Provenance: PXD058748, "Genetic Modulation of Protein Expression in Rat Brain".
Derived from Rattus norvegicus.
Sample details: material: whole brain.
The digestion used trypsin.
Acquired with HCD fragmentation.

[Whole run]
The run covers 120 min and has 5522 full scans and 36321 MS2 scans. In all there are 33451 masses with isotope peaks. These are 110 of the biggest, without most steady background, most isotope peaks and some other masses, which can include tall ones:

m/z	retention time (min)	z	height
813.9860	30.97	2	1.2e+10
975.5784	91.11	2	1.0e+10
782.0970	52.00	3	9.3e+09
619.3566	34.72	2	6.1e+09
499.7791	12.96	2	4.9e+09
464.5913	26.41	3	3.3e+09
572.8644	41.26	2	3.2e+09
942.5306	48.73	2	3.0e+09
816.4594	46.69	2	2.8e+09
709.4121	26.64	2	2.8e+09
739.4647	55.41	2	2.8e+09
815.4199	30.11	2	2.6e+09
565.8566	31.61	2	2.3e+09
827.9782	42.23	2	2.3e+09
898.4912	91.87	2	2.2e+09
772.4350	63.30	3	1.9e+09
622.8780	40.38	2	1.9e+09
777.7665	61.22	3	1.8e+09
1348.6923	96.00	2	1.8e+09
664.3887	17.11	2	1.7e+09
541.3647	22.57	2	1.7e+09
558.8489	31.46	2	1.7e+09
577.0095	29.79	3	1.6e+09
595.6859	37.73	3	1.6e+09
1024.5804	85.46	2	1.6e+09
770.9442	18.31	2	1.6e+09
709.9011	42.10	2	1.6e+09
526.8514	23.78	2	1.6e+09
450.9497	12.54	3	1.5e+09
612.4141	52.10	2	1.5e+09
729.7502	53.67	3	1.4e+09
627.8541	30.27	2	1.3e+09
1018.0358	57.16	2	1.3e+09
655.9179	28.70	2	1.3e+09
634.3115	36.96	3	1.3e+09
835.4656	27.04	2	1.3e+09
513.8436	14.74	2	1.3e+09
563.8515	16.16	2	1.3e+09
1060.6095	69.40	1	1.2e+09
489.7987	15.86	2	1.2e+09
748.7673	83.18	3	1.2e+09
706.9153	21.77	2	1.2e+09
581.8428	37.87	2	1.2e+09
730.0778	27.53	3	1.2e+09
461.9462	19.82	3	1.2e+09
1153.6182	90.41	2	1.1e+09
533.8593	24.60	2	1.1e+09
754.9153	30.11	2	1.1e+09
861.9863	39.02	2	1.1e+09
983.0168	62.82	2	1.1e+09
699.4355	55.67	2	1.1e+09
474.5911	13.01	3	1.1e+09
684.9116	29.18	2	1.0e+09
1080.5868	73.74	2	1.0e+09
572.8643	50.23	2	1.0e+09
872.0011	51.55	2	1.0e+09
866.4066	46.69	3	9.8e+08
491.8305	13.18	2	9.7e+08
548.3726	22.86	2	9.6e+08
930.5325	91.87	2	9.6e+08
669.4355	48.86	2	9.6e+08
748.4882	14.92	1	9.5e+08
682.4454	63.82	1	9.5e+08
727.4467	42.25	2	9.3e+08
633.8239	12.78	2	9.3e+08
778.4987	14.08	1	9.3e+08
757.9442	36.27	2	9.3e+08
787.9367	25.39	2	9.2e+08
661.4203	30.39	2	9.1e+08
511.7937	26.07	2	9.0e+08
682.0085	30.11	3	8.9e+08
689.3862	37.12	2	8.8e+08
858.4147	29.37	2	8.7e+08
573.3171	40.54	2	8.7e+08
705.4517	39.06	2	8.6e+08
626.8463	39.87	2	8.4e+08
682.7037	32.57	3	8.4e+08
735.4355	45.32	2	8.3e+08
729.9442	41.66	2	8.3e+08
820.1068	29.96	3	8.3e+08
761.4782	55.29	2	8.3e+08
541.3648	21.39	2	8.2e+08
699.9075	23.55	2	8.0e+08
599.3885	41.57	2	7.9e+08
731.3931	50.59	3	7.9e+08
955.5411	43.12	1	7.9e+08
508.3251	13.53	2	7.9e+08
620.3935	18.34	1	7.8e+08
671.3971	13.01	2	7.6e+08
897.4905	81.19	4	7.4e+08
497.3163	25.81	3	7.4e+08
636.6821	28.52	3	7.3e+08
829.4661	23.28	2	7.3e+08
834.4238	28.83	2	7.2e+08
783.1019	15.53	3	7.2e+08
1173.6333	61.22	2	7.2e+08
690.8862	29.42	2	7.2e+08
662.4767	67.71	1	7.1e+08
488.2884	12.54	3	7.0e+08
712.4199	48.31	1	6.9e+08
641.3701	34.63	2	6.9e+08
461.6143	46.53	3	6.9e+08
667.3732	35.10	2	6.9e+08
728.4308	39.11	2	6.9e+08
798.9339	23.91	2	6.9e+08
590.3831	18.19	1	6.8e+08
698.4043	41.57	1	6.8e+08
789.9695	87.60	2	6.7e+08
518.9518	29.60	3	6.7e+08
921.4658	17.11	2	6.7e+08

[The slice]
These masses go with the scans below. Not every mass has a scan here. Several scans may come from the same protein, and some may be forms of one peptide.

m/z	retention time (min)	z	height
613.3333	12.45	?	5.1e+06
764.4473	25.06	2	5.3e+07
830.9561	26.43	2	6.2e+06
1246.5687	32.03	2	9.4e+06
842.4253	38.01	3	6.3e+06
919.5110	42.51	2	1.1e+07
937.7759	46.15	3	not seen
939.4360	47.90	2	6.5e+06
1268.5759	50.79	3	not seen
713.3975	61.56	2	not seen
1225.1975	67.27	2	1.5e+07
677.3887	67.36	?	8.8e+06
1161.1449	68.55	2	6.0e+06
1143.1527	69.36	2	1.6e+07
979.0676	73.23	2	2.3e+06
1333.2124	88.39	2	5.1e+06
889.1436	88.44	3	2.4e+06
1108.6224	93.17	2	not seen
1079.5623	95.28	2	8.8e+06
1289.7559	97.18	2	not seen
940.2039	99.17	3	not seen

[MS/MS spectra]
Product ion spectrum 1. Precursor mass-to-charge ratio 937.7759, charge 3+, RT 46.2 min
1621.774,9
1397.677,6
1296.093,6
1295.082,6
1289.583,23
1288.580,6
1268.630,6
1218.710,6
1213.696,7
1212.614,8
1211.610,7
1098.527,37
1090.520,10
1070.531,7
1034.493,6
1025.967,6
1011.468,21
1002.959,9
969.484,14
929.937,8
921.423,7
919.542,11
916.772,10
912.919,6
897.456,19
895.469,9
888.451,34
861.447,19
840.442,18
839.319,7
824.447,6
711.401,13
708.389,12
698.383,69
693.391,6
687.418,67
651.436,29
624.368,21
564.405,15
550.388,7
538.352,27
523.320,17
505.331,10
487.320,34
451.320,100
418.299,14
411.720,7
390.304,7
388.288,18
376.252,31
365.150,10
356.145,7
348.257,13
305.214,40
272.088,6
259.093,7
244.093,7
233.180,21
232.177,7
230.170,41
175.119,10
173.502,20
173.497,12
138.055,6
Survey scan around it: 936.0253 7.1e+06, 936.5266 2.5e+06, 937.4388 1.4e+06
Putative peptide: [+304.2071]-AFTSEEELGENEM[+15.9949]YYC[+57.0215]SK[+304.2071]
Reliability: good, 90%
From: Ubiquitin carboxyl-terminal hydrolase 32 (Usp32, A0A8I6A5X2)
Peak labels:
* 305.21 = tag ion
* 348.26 = a1
* 376.25 = b1
* 451.32 = y1
* 523.32 = b2
* 538.35 = y2
* 624.37 = b3
* 693.39 = b4-H2O
* 698.38 = y3
* 711.40 = b4
* 840.44 = b5
* 861.45 = y4
* 969.48 = b6
* 1070.53 = a7
* 1098.53 = b7
* 1211.61 = b8
* 1212.61 = b8 M+1
* 1268.63 = b9
* 1397.68 = b10

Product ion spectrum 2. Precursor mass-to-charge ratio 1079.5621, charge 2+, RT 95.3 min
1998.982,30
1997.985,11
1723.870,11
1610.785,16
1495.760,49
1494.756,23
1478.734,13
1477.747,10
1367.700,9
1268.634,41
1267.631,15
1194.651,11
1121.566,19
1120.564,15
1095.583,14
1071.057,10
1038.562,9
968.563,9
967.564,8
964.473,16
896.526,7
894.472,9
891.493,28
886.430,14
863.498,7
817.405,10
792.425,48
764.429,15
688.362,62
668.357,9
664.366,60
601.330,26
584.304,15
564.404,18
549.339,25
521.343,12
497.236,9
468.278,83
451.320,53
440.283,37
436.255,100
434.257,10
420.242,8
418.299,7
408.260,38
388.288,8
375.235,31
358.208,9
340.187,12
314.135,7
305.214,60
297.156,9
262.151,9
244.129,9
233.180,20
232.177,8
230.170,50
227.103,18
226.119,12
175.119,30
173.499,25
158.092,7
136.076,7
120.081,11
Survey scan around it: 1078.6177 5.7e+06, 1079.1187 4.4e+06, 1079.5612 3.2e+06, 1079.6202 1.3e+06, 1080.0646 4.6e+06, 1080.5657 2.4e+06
Putative peptide: [+304.2071]-MIDQVFGVFESPELSR
Reliability: firm, 99%
From: Centrosomal protein 170B (Cep170b, D4A1G8)
Peak labels:
* 120.08 = F immonium
* 158.09 = y1-NH3
* 175.12 = y1
* 227.10 = PE internal
* 262.15 = y2
* 305.21 = tag ion
* 314.14 = ESP internal
* 340.19 = PEL internal
* 358.21 = y3-NH3
* 375.24 = y3
* 408.26 = a1
* 436.26 = b1
* 521.34 = a2
* 549.34 = b2
* 584.30 = y5-NH3
* 601.33 = y5
* 664.37 = b3
* 688.36 = y6
* 764.43 = a4
* 792.43 = b4
* 817.41 = y7
* 863.50 = a5
* 891.49 = b5
* 964.47 = y8
* 1038.56 = b6
* 1071.06 = parent-NH3(2+)
* 1095.58 = b7
* 1120.56 = y10
* 1121.57 = y10 M+1
* 1194.65 = b8
* 1267.63 = y11
* 1494.76 = y13

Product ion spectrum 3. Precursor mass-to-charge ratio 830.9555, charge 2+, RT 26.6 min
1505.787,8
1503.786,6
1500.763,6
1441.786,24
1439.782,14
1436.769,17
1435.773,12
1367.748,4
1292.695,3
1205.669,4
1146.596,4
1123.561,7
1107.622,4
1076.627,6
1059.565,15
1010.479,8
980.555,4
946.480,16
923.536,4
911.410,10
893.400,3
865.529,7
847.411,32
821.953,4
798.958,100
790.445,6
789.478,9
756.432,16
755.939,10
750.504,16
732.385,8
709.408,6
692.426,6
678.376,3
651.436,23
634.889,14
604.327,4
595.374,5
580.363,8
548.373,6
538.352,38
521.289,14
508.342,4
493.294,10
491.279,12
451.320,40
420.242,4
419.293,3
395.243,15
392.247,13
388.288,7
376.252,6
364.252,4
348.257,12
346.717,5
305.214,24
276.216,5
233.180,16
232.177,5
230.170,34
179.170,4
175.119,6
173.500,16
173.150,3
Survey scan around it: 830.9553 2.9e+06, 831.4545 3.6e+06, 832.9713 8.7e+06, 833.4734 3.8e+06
Putative peptide: [+304.2071]-SEM[+15.9949]QDVISK[+304.2071]
Reliability: firm, 99%
From: Phosphatidylinositol-3,4,5-trisphosphate-dependent Rac exchange factor 2 (Prex2, A0ABK0L6V7)
Peak labels:
* 305.21 = tag ion
* 364.25 = a1
* 392.25 = b1
* 451.32 = y1
* 493.29 = a2
* 521.29 = b2
* 538.35 = y2
* 604.33 = b3-CH4SO
* 651.44 = y3
* 732.39 = b4-CH4SO
* 750.50 = y4
* 798.96 = parent-CH4SO(2+)
* 821.95 = parent-H2O(2+)
* 847.41 = b5-CH4SO
* 865.53 = y5
* 893.40 = b5-H2O
* 911.41 = b5
* 946.48 = b6-CH4SO
* 1010.48 = b6
* 1059.57 = b7-CH4SO
* 1076.63 = y7-CH4SO
* 1123.56 = b7
* 1146.60 = b8-CH4SO
* 1205.67 = y8-CH4SO

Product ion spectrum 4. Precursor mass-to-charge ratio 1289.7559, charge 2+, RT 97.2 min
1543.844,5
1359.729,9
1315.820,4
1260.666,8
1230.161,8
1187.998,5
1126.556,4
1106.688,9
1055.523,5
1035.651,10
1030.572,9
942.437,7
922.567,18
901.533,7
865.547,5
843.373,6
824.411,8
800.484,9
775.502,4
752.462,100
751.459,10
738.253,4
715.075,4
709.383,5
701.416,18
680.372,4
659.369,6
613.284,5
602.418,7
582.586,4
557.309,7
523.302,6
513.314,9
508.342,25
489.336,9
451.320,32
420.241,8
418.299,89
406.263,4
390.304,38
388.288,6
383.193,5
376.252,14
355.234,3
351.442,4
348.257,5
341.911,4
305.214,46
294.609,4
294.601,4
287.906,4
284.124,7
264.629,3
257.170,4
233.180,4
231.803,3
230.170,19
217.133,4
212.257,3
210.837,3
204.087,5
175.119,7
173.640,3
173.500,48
Putative peptide: [+304.2071]-LPGEVTETEVIALGLPFGK[+304.2071]
Reliability: firm, 99%
From: Polypyrimidine tract-binding protein 2 (Ptbp2, Q66H20)
Peak labels:
* 284.12 = PGE internal
* 305.21 = tag ion
* 355.23 = IALG internal
* 383.19 = PGEV internal
* 390.30 = a1
* 418.30 = b1
* 451.32 = y1
* 508.34 = y2
* 613.28 = PGEVTE internal
* 701.42 = b4
* 752.46 = y4
* 800.48 = b5
* 865.55 = y5
* 901.53 = b6
* 922.57 = y6
* 1030.57 = b7
* 1035.65 = y7
* 1106.69 = y8
* 1260.67 = b9
* 1359.73 = b10
* 1543.84 = b12

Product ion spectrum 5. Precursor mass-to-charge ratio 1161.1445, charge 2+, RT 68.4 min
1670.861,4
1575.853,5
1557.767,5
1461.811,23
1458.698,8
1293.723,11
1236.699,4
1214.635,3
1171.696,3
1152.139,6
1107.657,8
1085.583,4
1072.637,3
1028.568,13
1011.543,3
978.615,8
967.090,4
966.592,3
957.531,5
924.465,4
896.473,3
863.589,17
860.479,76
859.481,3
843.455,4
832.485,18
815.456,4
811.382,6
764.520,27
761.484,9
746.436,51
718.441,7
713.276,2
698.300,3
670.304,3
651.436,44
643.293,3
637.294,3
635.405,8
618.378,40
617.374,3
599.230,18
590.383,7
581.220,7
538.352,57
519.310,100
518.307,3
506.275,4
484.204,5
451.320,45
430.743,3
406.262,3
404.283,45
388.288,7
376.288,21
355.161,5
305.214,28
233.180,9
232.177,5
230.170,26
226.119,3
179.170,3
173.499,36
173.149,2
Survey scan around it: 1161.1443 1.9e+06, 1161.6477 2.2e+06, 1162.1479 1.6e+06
Putative peptide: [+304.2071]-VDVQNPAGEEDVLLSK[+304.2071]
Reliability: firm, 99%
From: Ubiquitin carboxyl-terminal hydrolase 32 (Usp32, A0A8I6A5X2)
Peak labels:
* 226.12 = PAG internal
* 305.21 = tag ion
* 355.16 = PAGE internal
* 376.29 = a1
* 404.28 = b1
* 451.32 = y1
* 484.20 = PAGEE internal
* 519.31 = b2
* 538.35 = y2
* 590.38 = a3
* 599.23 = PAGEED internal
* 618.38 = b3
* 651.44 = y3
* 718.44 = a4
* 746.44 = b4
* 764.52 = y4
* 832.49 = a5
* 843.46 = b5-NH3
* 860.48 = b5
* 863.59 = y5
* 957.53 = b6
* 978.62 = y6
* 1011.54 = b7-NH3
* 1028.57 = b7
* 1085.58 = b8
* 1107.66 = y7
* 1152.14 = parent-H2O(2+)
* 1214.64 = b9
* 1236.70 = y8
* 1293.72 = y9
* 1458.70 = b11
* 1461.81 = y11
* 1557.77 = b12
* 1575.85 = y12
* 1670.86 = b13

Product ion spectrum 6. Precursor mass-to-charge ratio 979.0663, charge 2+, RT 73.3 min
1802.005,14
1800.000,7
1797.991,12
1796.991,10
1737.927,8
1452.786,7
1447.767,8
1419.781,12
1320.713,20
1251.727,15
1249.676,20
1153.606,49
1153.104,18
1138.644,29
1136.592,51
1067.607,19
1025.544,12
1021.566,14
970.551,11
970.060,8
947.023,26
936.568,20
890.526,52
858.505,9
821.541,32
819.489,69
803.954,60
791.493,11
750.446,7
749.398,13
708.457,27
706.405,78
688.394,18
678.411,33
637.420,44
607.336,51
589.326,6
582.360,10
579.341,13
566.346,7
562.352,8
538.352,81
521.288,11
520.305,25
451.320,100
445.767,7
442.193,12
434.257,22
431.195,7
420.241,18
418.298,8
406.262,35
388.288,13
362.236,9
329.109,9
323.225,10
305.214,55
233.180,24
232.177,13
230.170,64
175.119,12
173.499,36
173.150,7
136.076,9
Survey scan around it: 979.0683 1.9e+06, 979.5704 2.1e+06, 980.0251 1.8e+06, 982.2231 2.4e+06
Putative peptide: [+304.2071]-TNSVIAMDLAVSK[+304.2071]
Reliability: firm, 99%
From: RCG19928 (rCG_19928, A6KTD4)
Peak labels:
* 305.21 = tag ion
* 406.26 = b1
* 431.20 = IAMD internal
* 451.32 = y1
* 520.31 = b2
* 538.35 = y2
* 579.34 = a3
* 589.33 = b3-H2O
* 607.34 = b3
* 637.42 = y3
* 678.41 = a4
* 688.39 = b4-H2O
* 706.41 = b4
* 708.46 = y4
* 791.49 = a5
* 819.49 = b5
* 821.54 = y5
* 890.53 = b6
* 936.57 = y6
* 970.06 = parent-H2O(2+)
* 970.55 = parent-NH3(2+)
* 1021.57 = b7
* 1067.61 = y7
* 1136.59 = b8
* 1138.64 = y8
* 1249.68 = b9
* 1251.73 = y9
* 1320.71 = b10
* 1419.78 = b11

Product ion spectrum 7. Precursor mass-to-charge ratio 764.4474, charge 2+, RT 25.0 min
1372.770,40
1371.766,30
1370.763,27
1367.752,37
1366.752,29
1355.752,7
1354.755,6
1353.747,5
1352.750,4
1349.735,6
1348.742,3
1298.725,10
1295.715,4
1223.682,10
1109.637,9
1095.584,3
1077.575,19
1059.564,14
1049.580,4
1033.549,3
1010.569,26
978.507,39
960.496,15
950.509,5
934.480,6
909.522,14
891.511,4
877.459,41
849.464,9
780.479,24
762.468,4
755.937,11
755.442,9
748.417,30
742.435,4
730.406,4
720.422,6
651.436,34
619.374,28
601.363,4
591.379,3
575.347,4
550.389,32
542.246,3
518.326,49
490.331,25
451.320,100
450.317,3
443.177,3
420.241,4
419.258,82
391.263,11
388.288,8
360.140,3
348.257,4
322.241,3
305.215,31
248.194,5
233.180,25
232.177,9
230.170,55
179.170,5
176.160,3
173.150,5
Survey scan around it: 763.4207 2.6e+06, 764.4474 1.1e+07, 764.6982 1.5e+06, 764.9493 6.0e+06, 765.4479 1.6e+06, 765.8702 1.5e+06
Putative peptide: [+304.2071]-NVTEETVK[+304.2071]
Reliability: firm, 99%
From: Phosphatidylinositol-3,4,5-trisphosphate-dependent Rac exchange factor 2 (Prex2, A0ABK0L6V7)
Peak labels:
* 305.22 = tag ion
* 360.14 = TEE internal
* 391.26 = a1
* 419.26 = b1
* 451.32 = y1
* 490.33 = a2
* 518.33 = b2
* 550.39 = y2
* 591.38 = a3
* 601.36 = b3-H2O
* 619.37 = b3
* 651.44 = y3
* 720.42 = a4
* 730.41 = b4-H2O
* 748.42 = b4
* 755.44 = parent-H2O(2+)
* 755.94 = parent-NH3(2+)
* 762.47 = y4-H2O
* 780.48 = y4
* 849.46 = a5
* 877.46 = b5
* 891.51 = y5-H2O
* 909.52 = y5
* 950.51 = a6
* 960.50 = b6-H2O
* 978.51 = b6
* 1010.57 = y6
* 1049.58 = a7
* 1059.56 = b7-H2O
* 1077.58 = b7
* 1109.64 = y7

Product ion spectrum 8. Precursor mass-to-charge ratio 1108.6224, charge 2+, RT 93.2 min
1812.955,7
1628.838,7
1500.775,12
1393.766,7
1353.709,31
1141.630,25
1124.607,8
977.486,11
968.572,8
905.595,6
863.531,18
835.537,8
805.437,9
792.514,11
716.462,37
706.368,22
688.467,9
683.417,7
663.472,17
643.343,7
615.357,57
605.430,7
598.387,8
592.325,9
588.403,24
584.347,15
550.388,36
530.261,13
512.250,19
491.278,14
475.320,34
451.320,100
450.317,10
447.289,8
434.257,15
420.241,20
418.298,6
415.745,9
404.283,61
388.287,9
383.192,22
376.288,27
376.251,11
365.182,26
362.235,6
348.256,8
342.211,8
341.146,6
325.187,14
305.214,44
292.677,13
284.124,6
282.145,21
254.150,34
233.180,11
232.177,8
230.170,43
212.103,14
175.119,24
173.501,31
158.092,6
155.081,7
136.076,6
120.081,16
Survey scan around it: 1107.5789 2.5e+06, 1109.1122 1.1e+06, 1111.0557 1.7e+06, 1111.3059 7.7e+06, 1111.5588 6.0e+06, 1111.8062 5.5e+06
Putative peptide: [+304.2071]-VALQFPDQLLGDAGAVAAR
Reliability: good, 90%
From: 2-(3-amino-3-carboxypropyl)histidine synthase subunit 2 (Dph2, Q568Y2)
Peak labels:
* 120.08 = F immonium
* 158.09 = y1-NH3
* 175.12 = y1
* 305.21 = tag ion
* 341.15 = PDQ internal
* 376.29 = a1
* 404.28 = b1
* 475.32 = b2
* 588.40 = b3
* 615.36 = y7
* 688.47 = a4
* 716.46 = b4
* 835.54 = a5
* 863.53 = b5
* 1124.61 = y12-NH3
* 1141.63 = y12
* 1353.71 = y14
* 1500.78 = y15
* 1628.84 = y16
* 1812.96 = y18

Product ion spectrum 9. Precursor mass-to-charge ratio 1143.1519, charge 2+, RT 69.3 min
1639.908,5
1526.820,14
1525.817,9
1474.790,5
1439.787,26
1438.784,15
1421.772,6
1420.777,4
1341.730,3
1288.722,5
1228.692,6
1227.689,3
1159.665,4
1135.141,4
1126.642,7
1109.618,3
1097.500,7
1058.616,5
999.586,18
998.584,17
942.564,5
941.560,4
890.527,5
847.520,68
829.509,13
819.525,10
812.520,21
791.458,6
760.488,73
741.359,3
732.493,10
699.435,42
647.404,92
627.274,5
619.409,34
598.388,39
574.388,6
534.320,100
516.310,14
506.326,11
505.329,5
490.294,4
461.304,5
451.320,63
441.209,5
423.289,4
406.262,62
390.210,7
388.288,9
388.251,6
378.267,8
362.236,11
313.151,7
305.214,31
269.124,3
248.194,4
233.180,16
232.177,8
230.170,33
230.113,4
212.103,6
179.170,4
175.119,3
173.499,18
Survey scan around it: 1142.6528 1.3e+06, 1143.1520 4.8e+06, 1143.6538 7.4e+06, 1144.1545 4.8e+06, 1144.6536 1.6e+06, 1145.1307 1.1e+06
Putative peptide: [+304.2071]-TQILSPNTQGELTFK[+304.2071]
Reliability: firm, 99%
From: N-acetylgalactosamine kinase (Galk2, Q5XIG6)
Peak labels:
* 212.10 = PN internal
* 230.11 = TQ internal
* 305.21 = tag ion
* 313.15 = PNT internal
* 378.27 = a1
* 406.26 = b1
* 441.21 = PNTQ internal
* 451.32 = y1
* 506.33 = a2
* 516.31 = b2-H2O
* 534.32 = b2
* 598.39 = y2
* 619.41 = a3
* 627.27 = PNTQGE internal
* 647.40 = b3
* 699.44 = y3
* 732.49 = a4
* 760.49 = b4
* 812.52 = y4
* 819.53 = a5
* 829.51 = b5-H2O
* 847.52 = b5
* 941.56 = y5
* 998.58 = y6
* 999.59 = y6 M+1
* 1058.62 = b7
* 1109.62 = y7-NH3
* 1126.64 = y7
* 1159.67 = b8
* 1227.69 = y8
* 1341.73 = y9
* 1420.78 = y10-H2O
* 1421.77 = y10-H2O M+1
* 1438.78 = y10
* 1525.82 = y11
* 1526.82 = y11 M+1

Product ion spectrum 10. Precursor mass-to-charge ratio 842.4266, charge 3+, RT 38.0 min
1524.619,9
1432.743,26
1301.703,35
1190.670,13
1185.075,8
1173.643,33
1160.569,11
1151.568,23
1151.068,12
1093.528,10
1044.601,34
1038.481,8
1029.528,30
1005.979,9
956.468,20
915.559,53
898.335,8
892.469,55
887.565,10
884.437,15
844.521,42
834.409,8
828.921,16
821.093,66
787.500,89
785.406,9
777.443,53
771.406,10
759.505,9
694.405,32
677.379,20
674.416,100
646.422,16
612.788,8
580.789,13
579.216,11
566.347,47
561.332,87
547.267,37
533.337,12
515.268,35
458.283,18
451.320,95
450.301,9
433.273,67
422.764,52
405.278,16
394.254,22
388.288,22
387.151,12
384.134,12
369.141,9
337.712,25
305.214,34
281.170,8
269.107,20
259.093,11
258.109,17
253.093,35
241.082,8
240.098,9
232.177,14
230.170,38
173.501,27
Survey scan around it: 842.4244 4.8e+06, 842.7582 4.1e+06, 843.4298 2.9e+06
Putative peptide: [+304.2071]-QQLLGAEEQMHDM[+15.9949]QDK[+304.2071]
Reliability: firm, 99%
From: Coiled-coil domain containing 136 (Ccdc136, D4AAR7)
Peak labels:
* 240.10 = EQ-H2O internal
* 241.08 = EE-H2O internal
* 253.09 = HD internal
* 258.11 = EQ internal
* 259.09 = EE internal
* 269.11 = MH internal
* 305.21 = tag ion
* 369.14 = EEQ-H2O internal
* 384.13 = MHD internal
* 387.15 = EEQ internal
* 405.28 = a1
* 433.27 = b1
* 451.32 = y1
* 515.27 = y6-CH4SO(2+)
* 533.34 = a2
* 547.27 = y6(2+)
* 561.33 = b2
* 566.35 = y2
* 580.79 = y7-CH4SO(2+)
* 612.79 = y7(2+)
* 646.42 = a3
* 674.42 = b3
* 677.38 = y3-NH3
* 694.41 = y3
* 759.51 = a4
* 777.44 = y4-CH4SO
* 785.41 = b11(2+)
* 787.50 = b4
* 821.09 = parent-CH4SO(3+)
* 834.41 = b12-NH3(2+)
* 844.52 = b5
* 887.57 = a6
* 892.47 = y5-CH4SO
* 915.56 = b6
* 956.47 = y5
* 1029.53 = y6-CH4SO
* 1038.48 = y15-NH3(2+)
* 1044.60 = b7
* 1093.53 = y6
* 1160.57 = y7-CH4SO
* 1173.64 = b8
* 1301.70 = b9
* 1432.74 = b10

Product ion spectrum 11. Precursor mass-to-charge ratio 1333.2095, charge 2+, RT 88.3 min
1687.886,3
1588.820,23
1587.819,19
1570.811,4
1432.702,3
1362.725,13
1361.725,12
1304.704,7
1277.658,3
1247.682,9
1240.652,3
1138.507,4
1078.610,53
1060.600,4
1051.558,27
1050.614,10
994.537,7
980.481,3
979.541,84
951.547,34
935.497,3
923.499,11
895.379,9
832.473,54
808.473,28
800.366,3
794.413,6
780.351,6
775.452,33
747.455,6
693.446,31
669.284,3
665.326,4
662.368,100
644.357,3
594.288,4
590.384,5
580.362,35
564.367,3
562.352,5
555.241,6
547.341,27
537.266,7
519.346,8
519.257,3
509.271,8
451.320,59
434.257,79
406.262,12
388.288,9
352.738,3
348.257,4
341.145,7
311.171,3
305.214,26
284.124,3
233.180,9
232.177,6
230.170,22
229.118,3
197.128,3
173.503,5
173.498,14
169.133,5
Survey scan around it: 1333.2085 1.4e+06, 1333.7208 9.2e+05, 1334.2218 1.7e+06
Putative peptide: [+304.2071]-EIDLGFVPEGGPVGADDIEK[+304.2071]
Reliability: firm, 99%
From: MIA SH3 domain ER export factor 3 (Mia3, A0ABK0LMS4)
Peak labels:
* 169.13 = VP-CO internal
* 197.13 = VP internal
* 229.12 = ID internal
* 284.12 = PEG internal
* 305.21 = tag ion
* 311.17 = GGPV internal
* 341.15 = PEGG internal
* 406.26 = a1
* 434.26 = b1
* 451.32 = y1
* 519.35 = a2
* 537.27 = PEGGPV internal
* 547.34 = b2
* 555.24 = PVGADD internal
* 562.35 = y2-H2O
* 580.36 = y2
* 644.36 = b3-H2O
* 662.37 = b3
* 693.45 = y3
* 747.46 = a4
* 775.45 = b4
* 794.41 = y13(2+)
* 808.47 = y4
* 832.47 = b5
* 923.50 = y5
* 951.55 = a6
* 979.54 = b6
* 994.54 = y6
* 1050.61 = a7
* 1051.56 = y7
* 1060.60 = b7-H2O
* 1078.61 = b7
* 1247.68 = y9
* 1304.70 = b9
* 1361.73 = b10
* 1362.73 = b10 M+1
* 1587.82 = y13
* 1588.82 = y13 M+1

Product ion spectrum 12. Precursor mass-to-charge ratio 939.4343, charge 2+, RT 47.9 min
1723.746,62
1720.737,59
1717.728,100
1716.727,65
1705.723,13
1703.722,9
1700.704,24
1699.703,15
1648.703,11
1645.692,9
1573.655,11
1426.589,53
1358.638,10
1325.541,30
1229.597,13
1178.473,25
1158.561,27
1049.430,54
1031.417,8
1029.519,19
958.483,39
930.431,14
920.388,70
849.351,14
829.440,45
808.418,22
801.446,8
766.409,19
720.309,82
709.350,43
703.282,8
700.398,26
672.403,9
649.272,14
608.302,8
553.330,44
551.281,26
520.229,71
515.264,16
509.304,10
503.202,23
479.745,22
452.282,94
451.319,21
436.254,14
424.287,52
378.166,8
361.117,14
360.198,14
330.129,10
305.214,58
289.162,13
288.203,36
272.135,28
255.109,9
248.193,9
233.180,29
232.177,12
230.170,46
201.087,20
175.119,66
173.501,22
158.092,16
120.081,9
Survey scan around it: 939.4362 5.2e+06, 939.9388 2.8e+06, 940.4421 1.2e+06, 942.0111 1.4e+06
Putative peptide: [+304.2071]-FTFEEAEAEC[+57.0215]ANR
Reliability: firm, 99%
From: Versican core protein (Fragments) (Vcan, Q9ERB4)
Peak labels:
* 120.08 = F immonium
* 158.09 = y1-NH3
* 175.12 = y1
* 201.09 = EA internal
* 272.14 = y2-NH3
* 289.16 = y2
* 305.21 = tag ion
* 330.13 = EEA internal
* 360.20 = y3
* 361.12 = AEC[+57.0215] internal
* 378.17 = TFE internal
* 424.29 = a1
* 452.28 = b1
* 503.20 = y4-NH3
* 520.23 = y4
* 553.33 = b2
* 649.27 = y5
* 672.40 = a3
* 700.40 = b3
* 703.28 = y6-NH3
* 720.31 = y6
* 801.45 = a4
* 829.44 = b4
* 849.35 = y7
* 920.39 = y8
* 930.43 = parent-H2O(2+)
* 958.48 = b5
* 1029.52 = b6
* 1031.42 = y9-H2O
* 1049.43 = y9
* 1158.56 = b7
* 1178.47 = y10
* 1229.60 = b8
* 1325.54 = y11
* 1358.64 = b9
* 1426.59 = y12

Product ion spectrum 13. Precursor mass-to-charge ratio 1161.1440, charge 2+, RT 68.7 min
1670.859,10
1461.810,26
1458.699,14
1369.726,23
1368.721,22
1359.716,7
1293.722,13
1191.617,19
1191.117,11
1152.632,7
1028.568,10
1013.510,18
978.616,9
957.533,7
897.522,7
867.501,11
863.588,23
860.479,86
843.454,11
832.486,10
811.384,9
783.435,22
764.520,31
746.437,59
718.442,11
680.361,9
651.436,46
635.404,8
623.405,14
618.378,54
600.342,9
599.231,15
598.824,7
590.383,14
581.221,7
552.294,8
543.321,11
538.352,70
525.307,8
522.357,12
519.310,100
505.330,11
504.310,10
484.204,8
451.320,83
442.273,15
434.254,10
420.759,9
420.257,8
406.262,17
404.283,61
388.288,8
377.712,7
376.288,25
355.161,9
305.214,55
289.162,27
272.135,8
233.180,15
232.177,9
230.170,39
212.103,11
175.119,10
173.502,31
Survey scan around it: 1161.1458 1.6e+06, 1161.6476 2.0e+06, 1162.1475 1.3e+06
The same precursor as scan 5 and at about the same time. The peaks in common include that scan's y1, y2, y3, y4, y5, y6, y9 and y11.
Putative peptide: [+304.2071]-VDVQNPAGEEDVLLSK[+304.2071]
Reliability: firm, 99%
From: Ubiquitin carboxyl-terminal hydrolase 32 (Usp32, A0A8I6A5X2)
Peak labels:
* 212.10 = NP internal
* 305.21 = tag ion
* 355.16 = PAGE internal
* 376.29 = a1
* 404.28 = b1
* 451.32 = y1
* 484.20 = PAGEE internal
* 519.31 = b2
* 538.35 = y2
* 590.38 = a3
* 599.23 = PAGEED internal
* 618.38 = b3
* 651.44 = y3
* 718.44 = a4
* 746.44 = b4
* 764.52 = y4
* 832.49 = a5
* 843.45 = b5-NH3
* 860.48 = b5
* 863.59 = y5
* 957.53 = b6
* 978.62 = y6
* 1028.57 = b7
* 1152.63 = parent-NH3(2+)
* 1293.72 = y9
* 1458.70 = b11
* 1461.81 = y11
* 1670.86 = b13

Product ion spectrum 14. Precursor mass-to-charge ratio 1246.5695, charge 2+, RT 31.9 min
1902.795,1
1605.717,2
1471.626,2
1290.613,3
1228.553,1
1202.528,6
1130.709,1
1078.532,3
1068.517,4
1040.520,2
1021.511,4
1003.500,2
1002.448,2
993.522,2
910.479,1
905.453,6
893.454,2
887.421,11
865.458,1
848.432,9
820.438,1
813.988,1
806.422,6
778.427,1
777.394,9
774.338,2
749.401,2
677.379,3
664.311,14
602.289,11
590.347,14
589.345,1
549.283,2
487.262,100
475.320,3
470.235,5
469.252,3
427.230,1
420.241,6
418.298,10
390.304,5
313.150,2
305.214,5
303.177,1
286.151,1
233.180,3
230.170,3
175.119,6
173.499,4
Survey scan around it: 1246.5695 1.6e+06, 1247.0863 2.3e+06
Putative peptide: [+304.2071]-LGDSESQGPDAEDLGDDPSQR
Reliability: firm, 99%
From: MIA SH3 domain ER export factor 3 (Mia3, A0ABK0LMS4)
Peak labels:
* 175.12 = y1
* 286.15 = y2-NH3
* 303.18 = y2
* 305.21 = tag ion
* 313.15 = PSQ internal
* 390.30 = a1
* 418.30 = b1
* 469.25 = y4-H2O
* 470.24 = y4-NH3
* 475.32 = b2
* 487.26 = y4
* 590.35 = b3
* 602.29 = y5
* 677.38 = b4
* 774.34 = y7
* 778.43 = a5
* 806.42 = b5
* 865.46 = a6
* 887.42 = y8
* 893.45 = b6
* 993.52 = a7
* 1002.45 = y9
* 1003.50 = b7-H2O
* 1021.51 = b7
* 1078.53 = b8
* 1202.53 = y11
* 1290.61 = b10
* 1471.63 = y14
* 1605.72 = b13
* 1902.80 = y18

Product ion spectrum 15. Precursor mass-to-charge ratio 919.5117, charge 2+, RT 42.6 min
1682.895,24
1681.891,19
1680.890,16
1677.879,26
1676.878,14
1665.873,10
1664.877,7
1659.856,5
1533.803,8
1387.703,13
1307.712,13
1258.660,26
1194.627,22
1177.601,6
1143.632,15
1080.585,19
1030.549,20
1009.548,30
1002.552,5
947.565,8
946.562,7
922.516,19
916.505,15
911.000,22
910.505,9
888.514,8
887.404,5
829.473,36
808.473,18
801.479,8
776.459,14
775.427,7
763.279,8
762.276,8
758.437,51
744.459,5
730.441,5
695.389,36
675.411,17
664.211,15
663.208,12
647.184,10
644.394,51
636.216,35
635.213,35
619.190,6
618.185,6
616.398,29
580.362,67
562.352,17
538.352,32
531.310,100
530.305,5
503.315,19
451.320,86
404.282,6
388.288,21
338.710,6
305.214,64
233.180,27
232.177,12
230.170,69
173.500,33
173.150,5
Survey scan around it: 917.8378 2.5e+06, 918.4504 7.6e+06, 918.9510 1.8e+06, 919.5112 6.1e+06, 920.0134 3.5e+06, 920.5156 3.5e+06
Putative peptide: [+304.2071]-PEINASNLDEK[+304.2071]
Reliability: firm, 99%
From: Isopentenyl-diphosphate Delta-isomerase 1 (Idi1, O35760)
Peak labels:
* 305.21 = tag ion
* 451.32 = y1
* 503.32 = a2
* 531.31 = b2
* 562.35 = y2-H2O
* 580.36 = y2
* 616.40 = a3
* 644.39 = b3
* 695.39 = y3
* 730.44 = a4
* 758.44 = b4
* 801.48 = a5
* 808.47 = y4
* 829.47 = b5
* 888.51 = a6
* 910.51 = parent-H2O(2+)
* 911.00 = parent-NH3(2+)
* 916.51 = b6
* 922.52 = y5
* 1002.55 = a7
* 1009.55 = y6
* 1030.55 = b7
* 1080.59 = y7
* 1143.63 = b8
* 1177.60 = y8-NH3
* 1194.63 = y8
* 1258.66 = b9
* 1307.71 = y9
* 1387.70 = b10

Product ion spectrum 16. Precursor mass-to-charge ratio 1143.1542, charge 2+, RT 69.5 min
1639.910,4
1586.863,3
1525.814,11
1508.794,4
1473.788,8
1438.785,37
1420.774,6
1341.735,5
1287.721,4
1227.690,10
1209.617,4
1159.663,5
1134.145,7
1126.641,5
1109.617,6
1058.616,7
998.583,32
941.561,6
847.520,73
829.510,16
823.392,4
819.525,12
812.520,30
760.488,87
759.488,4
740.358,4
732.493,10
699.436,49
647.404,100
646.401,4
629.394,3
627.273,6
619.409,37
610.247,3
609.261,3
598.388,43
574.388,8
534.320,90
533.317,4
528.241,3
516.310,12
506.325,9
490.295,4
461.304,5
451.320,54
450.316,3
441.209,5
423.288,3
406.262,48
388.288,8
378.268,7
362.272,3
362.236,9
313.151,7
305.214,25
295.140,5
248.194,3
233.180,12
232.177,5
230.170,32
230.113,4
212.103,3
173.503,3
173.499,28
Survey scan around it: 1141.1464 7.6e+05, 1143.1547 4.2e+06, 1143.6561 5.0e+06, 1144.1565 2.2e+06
The same precursor as scan 9 and at about the same time. Recurring here: that scan's y4, y5, y6, y7, y8, y9, y10 and y11.
Putative peptide: [+304.2071]-TQILSPNTQGELTFK[+304.2071]
Reliability: firm, 99%
From: N-acetylgalactosamine kinase (Galk2, Q5XIG6)
Peak labels:
* 212.10 = PN internal
* 230.11 = TQ internal
* 295.14 = PNT-H2O internal
* 305.21 = tag ion
* 313.15 = PNT internal
* 378.27 = a1
* 406.26 = b1
* 441.21 = PNTQ internal
* 451.32 = y1
* 506.33 = a2
* 516.31 = b2-H2O
* 534.32 = b2
* 598.39 = y2
* 619.41 = a3
* 627.27 = PNTQGE internal
* 629.39 = b3-H2O
* 647.40 = b3
* 699.44 = y3
* 732.49 = a4
* 760.49 = b4
* 812.52 = y4
* 819.53 = a5
* 829.51 = b5-H2O
* 847.52 = b5
* 941.56 = y5
* 998.58 = y6
* 1058.62 = b7
* 1109.62 = y7-NH3
* 1126.64 = y7
* 1134.15 = parent-H2O(2+)
* 1159.66 = b8
* 1227.69 = y8
* 1287.72 = b9
* 1341.74 = y9
* 1420.77 = y10-H2O
* 1438.79 = y10
* 1473.79 = b11
* 1508.79 = y11-NH3
* 1525.81 = y11
* 1586.86 = b12

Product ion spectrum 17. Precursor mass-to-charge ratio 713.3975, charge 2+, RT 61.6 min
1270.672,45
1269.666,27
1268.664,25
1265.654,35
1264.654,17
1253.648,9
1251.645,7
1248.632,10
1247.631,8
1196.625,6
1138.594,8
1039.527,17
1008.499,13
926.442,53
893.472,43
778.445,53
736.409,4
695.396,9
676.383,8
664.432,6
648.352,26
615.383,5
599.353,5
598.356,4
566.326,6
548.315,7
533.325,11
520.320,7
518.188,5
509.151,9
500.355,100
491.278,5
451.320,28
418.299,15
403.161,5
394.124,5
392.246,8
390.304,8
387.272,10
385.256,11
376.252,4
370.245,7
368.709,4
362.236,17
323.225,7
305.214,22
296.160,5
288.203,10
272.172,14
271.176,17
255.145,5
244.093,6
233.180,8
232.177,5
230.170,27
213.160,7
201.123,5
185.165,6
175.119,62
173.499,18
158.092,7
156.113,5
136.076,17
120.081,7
Putative peptide: [+304.2071]-IDDYDIVIR
Reliability: firm, 99%
From: CMP-N-acetylneuraminate-beta-1,4-galactoside alpha-2,3-sialyltransferase (St3gal3, Q02734)
Peak labels:
* 136.08 = Y immonium
* 158.09 = y1-NH3
* 175.12 = y1
* 185.17 = IV-CO internal
* 213.16 = IV internal
* 271.18 = y2-NH3
* 288.20 = y2
* 305.21 = tag ion
* 370.25 = y3-NH3
* 387.27 = y3
* 390.30 = a1
* 394.12 = DDY internal
* 418.30 = b1
* 500.36 = y4
* 509.15 = DDYD internal
* 533.33 = b2
* 598.36 = y5-NH3
* 615.38 = y5
* 648.35 = b3
* 778.45 = y6
* 893.47 = y7
* 926.44 = b5
* 1008.50 = y8
* 1039.53 = b6
* 1138.59 = b7

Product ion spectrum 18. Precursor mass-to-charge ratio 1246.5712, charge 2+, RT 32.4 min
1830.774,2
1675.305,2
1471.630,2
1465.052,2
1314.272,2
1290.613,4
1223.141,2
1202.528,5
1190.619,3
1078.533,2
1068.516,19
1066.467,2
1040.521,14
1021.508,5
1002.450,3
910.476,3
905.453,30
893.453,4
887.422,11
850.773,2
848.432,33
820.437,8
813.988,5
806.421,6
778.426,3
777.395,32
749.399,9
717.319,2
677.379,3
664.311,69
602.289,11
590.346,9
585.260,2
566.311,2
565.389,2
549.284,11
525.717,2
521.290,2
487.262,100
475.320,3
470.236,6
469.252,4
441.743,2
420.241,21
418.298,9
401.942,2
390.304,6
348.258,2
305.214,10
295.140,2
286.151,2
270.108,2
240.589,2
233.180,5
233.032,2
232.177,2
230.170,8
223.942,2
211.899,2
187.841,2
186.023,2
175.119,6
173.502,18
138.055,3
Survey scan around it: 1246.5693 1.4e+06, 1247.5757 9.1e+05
The same precursor as scan 14 and at about the same time. The peaks in common include that scan's b10, y1, y4, y5, y8, y9, y11 and y14.
Putative peptide: [+304.2071]-LGDSESQGPDAEDLGDDPSQR
Reliability: firm, 99%
From: MIA SH3 domain ER export factor 3 (Mia3, A0ABK0LMS4)
Peak labels:
* 175.12 = y1
* 270.11 = GPD internal
* 286.15 = y2-NH3
* 305.21 = tag ion
* 390.30 = a1
* 418.30 = b1
* 469.25 = y4-H2O
* 470.24 = y4-NH3
* 475.32 = b2
* 487.26 = y4
* 585.26 = y5-NH3
* 590.35 = b3
* 602.29 = y5
* 677.38 = b4
* 717.32 = y6
* 778.43 = a5
* 806.42 = b5
* 887.42 = y8
* 893.45 = b6
* 1002.45 = y9
* 1021.51 = b7
* 1078.53 = b8
* 1202.53 = y11
* 1290.61 = b10
* 1471.63 = y14

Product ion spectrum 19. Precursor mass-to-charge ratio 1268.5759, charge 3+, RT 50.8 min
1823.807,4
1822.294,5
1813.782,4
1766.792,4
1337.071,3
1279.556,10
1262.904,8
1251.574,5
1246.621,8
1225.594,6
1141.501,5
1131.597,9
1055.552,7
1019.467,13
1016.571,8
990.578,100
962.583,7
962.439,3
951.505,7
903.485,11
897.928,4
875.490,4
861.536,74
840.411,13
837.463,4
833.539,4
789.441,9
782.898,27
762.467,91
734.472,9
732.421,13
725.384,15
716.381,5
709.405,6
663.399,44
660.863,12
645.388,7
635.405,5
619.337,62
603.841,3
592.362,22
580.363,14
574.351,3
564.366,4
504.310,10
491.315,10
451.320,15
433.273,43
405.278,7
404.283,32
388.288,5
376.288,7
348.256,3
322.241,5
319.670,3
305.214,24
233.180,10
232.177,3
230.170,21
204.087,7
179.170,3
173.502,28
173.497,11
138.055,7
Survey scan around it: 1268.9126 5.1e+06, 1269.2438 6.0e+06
Putative peptide: [+304.2071]-QADIGNLDDFEEDNEDDDENRVNQEEK[+304.2071]
Reliability: firm, 99%
From: EH domain binding protein 1 (Ehbp1, F1LVX2)
Peak labels:
* 305.21 = tag ion
* 405.28 = a1
* 433.27 = b1
* 451.32 = y1
* 504.31 = b2
* 580.36 = y2
* 603.84 = y7(2+)
* 619.34 = b3
* 660.86 = y8(2+)
* 709.41 = y3
* 716.38 = y9-H2O(2+)
* 725.38 = y9(2+)
* 732.42 = b4
* 782.90 = y10(2+)
* 789.44 = b5
* 837.46 = y4
* 840.41 = y11(2+)
* 875.49 = a6
* 897.93 = y12(2+)
* 903.49 = b6
* 951.51 = y5
* 962.44 = y13(2+)
* 1016.57 = b7
* 1019.47 = y14(2+)
* 1131.60 = b8
* 1141.50 = y16(2+)
* 1246.62 = b9
* 1262.90 = parent-NH3(3+)
* 1279.56 = y18(2+)
* 1337.07 = y19(2+)
* 1766.79 = b13

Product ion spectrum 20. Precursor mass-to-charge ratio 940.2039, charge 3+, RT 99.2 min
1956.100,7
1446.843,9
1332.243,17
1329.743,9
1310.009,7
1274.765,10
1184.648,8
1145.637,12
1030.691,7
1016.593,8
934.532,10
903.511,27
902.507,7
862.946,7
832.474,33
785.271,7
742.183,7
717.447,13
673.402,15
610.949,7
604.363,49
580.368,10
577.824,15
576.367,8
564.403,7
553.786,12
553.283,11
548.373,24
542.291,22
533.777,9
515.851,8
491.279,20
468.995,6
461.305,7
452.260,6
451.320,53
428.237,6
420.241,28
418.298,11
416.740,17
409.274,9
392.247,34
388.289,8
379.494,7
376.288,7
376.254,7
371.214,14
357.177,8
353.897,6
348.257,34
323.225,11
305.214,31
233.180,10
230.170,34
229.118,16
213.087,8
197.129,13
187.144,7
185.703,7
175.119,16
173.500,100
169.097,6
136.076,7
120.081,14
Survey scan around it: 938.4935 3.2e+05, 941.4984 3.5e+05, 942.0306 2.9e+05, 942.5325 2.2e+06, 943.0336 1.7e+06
Putative peptide: [+304.2071]-DAILDALENLTADEFK[+304.2071]K[+304.2071]
Reliability: firm, 99%
From: Apoptosis-associated speck-like protein containing a CARD (Pycard, Q8CHK8)
Peak labels:
* 120.08 = F immonium
* 305.21 = tag ion
* 357.18 = LEN internal
* 392.25 = a1
* 420.24 = b1
* 451.32 = y1
* 491.28 = b2
* 515.85 = y3(2+)
* 576.37 = a3
* 580.37 = y4(2+)
* 604.36 = b3
* 673.40 = y6(2+)
* 717.45 = b4
* 832.47 = b5
* 903.51 = b6
* 934.53 = parent-NH3(3+)
* 1016.59 = b7
* 1030.69 = y3
* 1145.64 = b8
* 1184.65 = b16(2+)
* 1274.77 = y5
* 1446.84 = y7

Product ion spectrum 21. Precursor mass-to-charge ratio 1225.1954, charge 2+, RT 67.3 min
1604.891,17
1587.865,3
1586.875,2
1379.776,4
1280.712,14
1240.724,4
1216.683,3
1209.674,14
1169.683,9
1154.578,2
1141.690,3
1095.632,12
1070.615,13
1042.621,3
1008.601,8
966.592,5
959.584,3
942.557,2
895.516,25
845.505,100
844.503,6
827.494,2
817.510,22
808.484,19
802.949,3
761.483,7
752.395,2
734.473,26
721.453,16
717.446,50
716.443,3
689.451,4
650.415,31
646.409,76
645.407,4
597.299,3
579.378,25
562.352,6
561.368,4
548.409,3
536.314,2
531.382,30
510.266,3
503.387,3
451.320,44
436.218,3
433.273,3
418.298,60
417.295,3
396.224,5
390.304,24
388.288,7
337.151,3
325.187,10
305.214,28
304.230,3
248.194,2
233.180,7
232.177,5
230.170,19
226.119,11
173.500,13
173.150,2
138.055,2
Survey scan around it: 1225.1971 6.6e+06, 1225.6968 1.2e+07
Putative peptide: [+304.2071]-LLDAQPQVANSLSSAAQK[+304.2071]
Reliability: firm, 99%
From: EH domain binding protein 1 (Ehbp1, F1LVX2)
Peak labels:
* 226.12 = QP internal
* 305.21 = tag ion
* 325.19 = PQV internal
* 390.30 = a1
* 396.22 = PQVA internal
* 418.30 = b1
* 451.32 = y1
* 503.39 = a2
* 510.27 = PQVAN internal
* 531.38 = b2
* 561.37 = y2-H2O
* 562.35 = y2-NH3
* 579.38 = y2
* 597.30 = PQVANS internal
* 646.41 = b3
* 650.42 = y3
* 689.45 = a4
* 717.45 = b4
* 721.45 = y4
* 802.95 = y13(2+)
* 808.48 = y5
* 817.51 = a5
* 827.49 = b5-H2O
* 845.51 = b5
* 895.52 = y6
* 942.56 = b6
* 1008.60 = y7
* 1042.62 = a7
* 1070.62 = b7
* 1095.63 = y8
* 1141.69 = a8
* 1169.68 = b8
* 1209.67 = y9
* 1216.68 = parent-NH3(2+)
* 1240.72 = b9
* 1280.71 = y10
* 1379.78 = y11
* 1586.88 = y13-H2O
* 1587.87 = y13-NH3
* 1604.89 = y13

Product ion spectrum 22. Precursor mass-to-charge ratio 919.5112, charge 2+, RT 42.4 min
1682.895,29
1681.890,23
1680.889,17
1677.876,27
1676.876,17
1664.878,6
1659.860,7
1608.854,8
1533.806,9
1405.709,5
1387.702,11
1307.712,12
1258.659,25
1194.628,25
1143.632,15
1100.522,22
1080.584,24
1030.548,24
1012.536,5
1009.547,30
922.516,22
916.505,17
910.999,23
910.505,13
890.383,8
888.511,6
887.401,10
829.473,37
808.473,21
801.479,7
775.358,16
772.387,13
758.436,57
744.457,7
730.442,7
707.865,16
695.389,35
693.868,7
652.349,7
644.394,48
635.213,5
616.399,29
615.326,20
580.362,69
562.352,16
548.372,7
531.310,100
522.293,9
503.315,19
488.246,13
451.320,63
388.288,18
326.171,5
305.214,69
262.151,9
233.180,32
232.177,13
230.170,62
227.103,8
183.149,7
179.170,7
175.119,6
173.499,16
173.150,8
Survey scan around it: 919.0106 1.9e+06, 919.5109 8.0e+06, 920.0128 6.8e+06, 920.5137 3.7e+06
Same precursor as scan 15 and at about the same time. Recurring here: that scan's y2, y3, y4, y5, y6, y7, y8 and y9.
Putative peptide: [+304.2071]-PEINASNLDEK[+304.2071]
Reliability: firm, 99%
From: Isopentenyl-diphosphate Delta-isomerase 1 (Idi1, O35760)
Peak labels:
* 305.21 = tag ion
* 451.32 = y1
* 503.32 = a2
* 531.31 = b2
* 562.35 = y2-H2O
* 580.36 = y2
* 616.40 = a3
* 644.39 = b3
* 695.39 = y3
* 730.44 = a4
* 758.44 = b4
* 801.48 = a5
* 808.47 = y4
* 829.47 = b5
* 888.51 = a6
* 910.51 = parent-H2O(2+)
* 911.00 = parent-NH3(2+)
* 916.51 = b6
* 922.52 = y5
* 1009.55 = y6
* 1012.54 = b7-H2O
* 1030.55 = b7
* 1080.58 = y7
* 1143.63 = b8
* 1194.63 = y8
* 1258.66 = b9
* 1307.71 = y9
* 1387.70 = b10

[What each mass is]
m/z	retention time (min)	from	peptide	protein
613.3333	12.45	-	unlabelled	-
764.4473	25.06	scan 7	[+304.2071]-NVTEETVK[+304.2071]	Prex2
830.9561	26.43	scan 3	[+304.2071]-SEM[+15.9949]QDVISK[+304.2071]	Prex2
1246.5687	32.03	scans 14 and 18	[+304.2071]-LGDSESQGPDAEDLGDDPSQR	Mia3
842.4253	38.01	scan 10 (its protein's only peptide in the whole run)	[+304.2071]-QQLLGAEEQMHDM[+15.9949]QDK[+304.2071]	Ccdc136 (rests on one peptide)
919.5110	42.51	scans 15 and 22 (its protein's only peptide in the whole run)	[+304.2071]-PEINASNLDEK[+304.2071]	Idi1 (rests on one peptide)
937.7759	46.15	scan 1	[+304.2071]-AFTSEEELGENEM[+15.9949]YYC[+57.0215]SK[+304.2071]	Usp32
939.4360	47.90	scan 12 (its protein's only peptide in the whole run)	[+304.2071]-FTFEEAEAEC[+57.0215]ANR	Vcan (rests on one peptide)
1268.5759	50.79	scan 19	[+304.2071]-QADIGNLDDFEEDNEDDDENRVNQEEK[+304.2071]	Ehbp1
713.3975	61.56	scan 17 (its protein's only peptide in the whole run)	[+304.2071]-IDDYDIVIR	St3gal3 (rests on one peptide)
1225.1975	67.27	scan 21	[+304.2071]-LLDAQPQVANSLSSAAQK[+304.2071]	Ehbp1
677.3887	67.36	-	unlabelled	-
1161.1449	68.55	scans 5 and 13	[+304.2071]-VDVQNPAGEEDVLLSK[+304.2071]	Usp32
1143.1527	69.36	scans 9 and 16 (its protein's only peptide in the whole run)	[+304.2071]-TQILSPNTQGELTFK[+304.2071]	Galk2 (rests on one peptide)
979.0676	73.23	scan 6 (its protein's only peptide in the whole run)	[+304.2071]-TNSVIAMDLAVSK[+304.2071]	RCG19928 (A6KTD4) (rests on one peptide)
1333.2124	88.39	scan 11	[+304.2071]-EIDLGFVPEGGPVGADDIEK[+304.2071]	Mia3
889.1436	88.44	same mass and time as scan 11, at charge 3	[+304.2071]-EIDLGFVPEGGPVGADDIEK[+304.2071]	Mia3
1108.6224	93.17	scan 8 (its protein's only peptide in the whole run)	[+304.2071]-VALQFPDQLLGDAGAVAAR	Dph2 (rests on one peptide)
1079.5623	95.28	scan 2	[+304.2071]-MIDQVFGVFESPELSR	Cep170b
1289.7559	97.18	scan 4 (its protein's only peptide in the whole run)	[+304.2071]-LPGEVTETEVIALGLPFGK[+304.2071]	Ptbp2 (rests on one peptide)
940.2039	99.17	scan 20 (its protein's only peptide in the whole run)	[+304.2071]-DAILDALENLTADEFK[+304.2071]K[+304.2071]	Pycard (rests on one peptide)

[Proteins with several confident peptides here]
- Scans 1, 5 and 13: 2 peptides of Ubiquitin carboxyl-terminal hydrolase 32 (Usp32, A0A8I6A5X2). These scans cover residues 1267-1284 and 1371-1386 of its 1630 residues.
- Scans 3 and 7: 2 peptides of Phosphatidylinositol-3,4,5-trisphosphate-dependent Rac exchange factor 2 (Prex2, A0ABK0L6V7). These scans cover residues 56-63 and 465-473 of its 1598 residues.
- Scans 11, 14 and 18: 2 peptides of MIA SH3 domain ER export factor 3 (Mia3, A0ABK0LMS4). These scans cover residues 873-893 and 1126-1145 of its 1968 residues.
- Scans 19 and 21: 2 peptides of EH domain binding protein 1 (Ehbp1, F1LVX2). These scans cover residues 180-206 and 953-970 of its 1227 residues.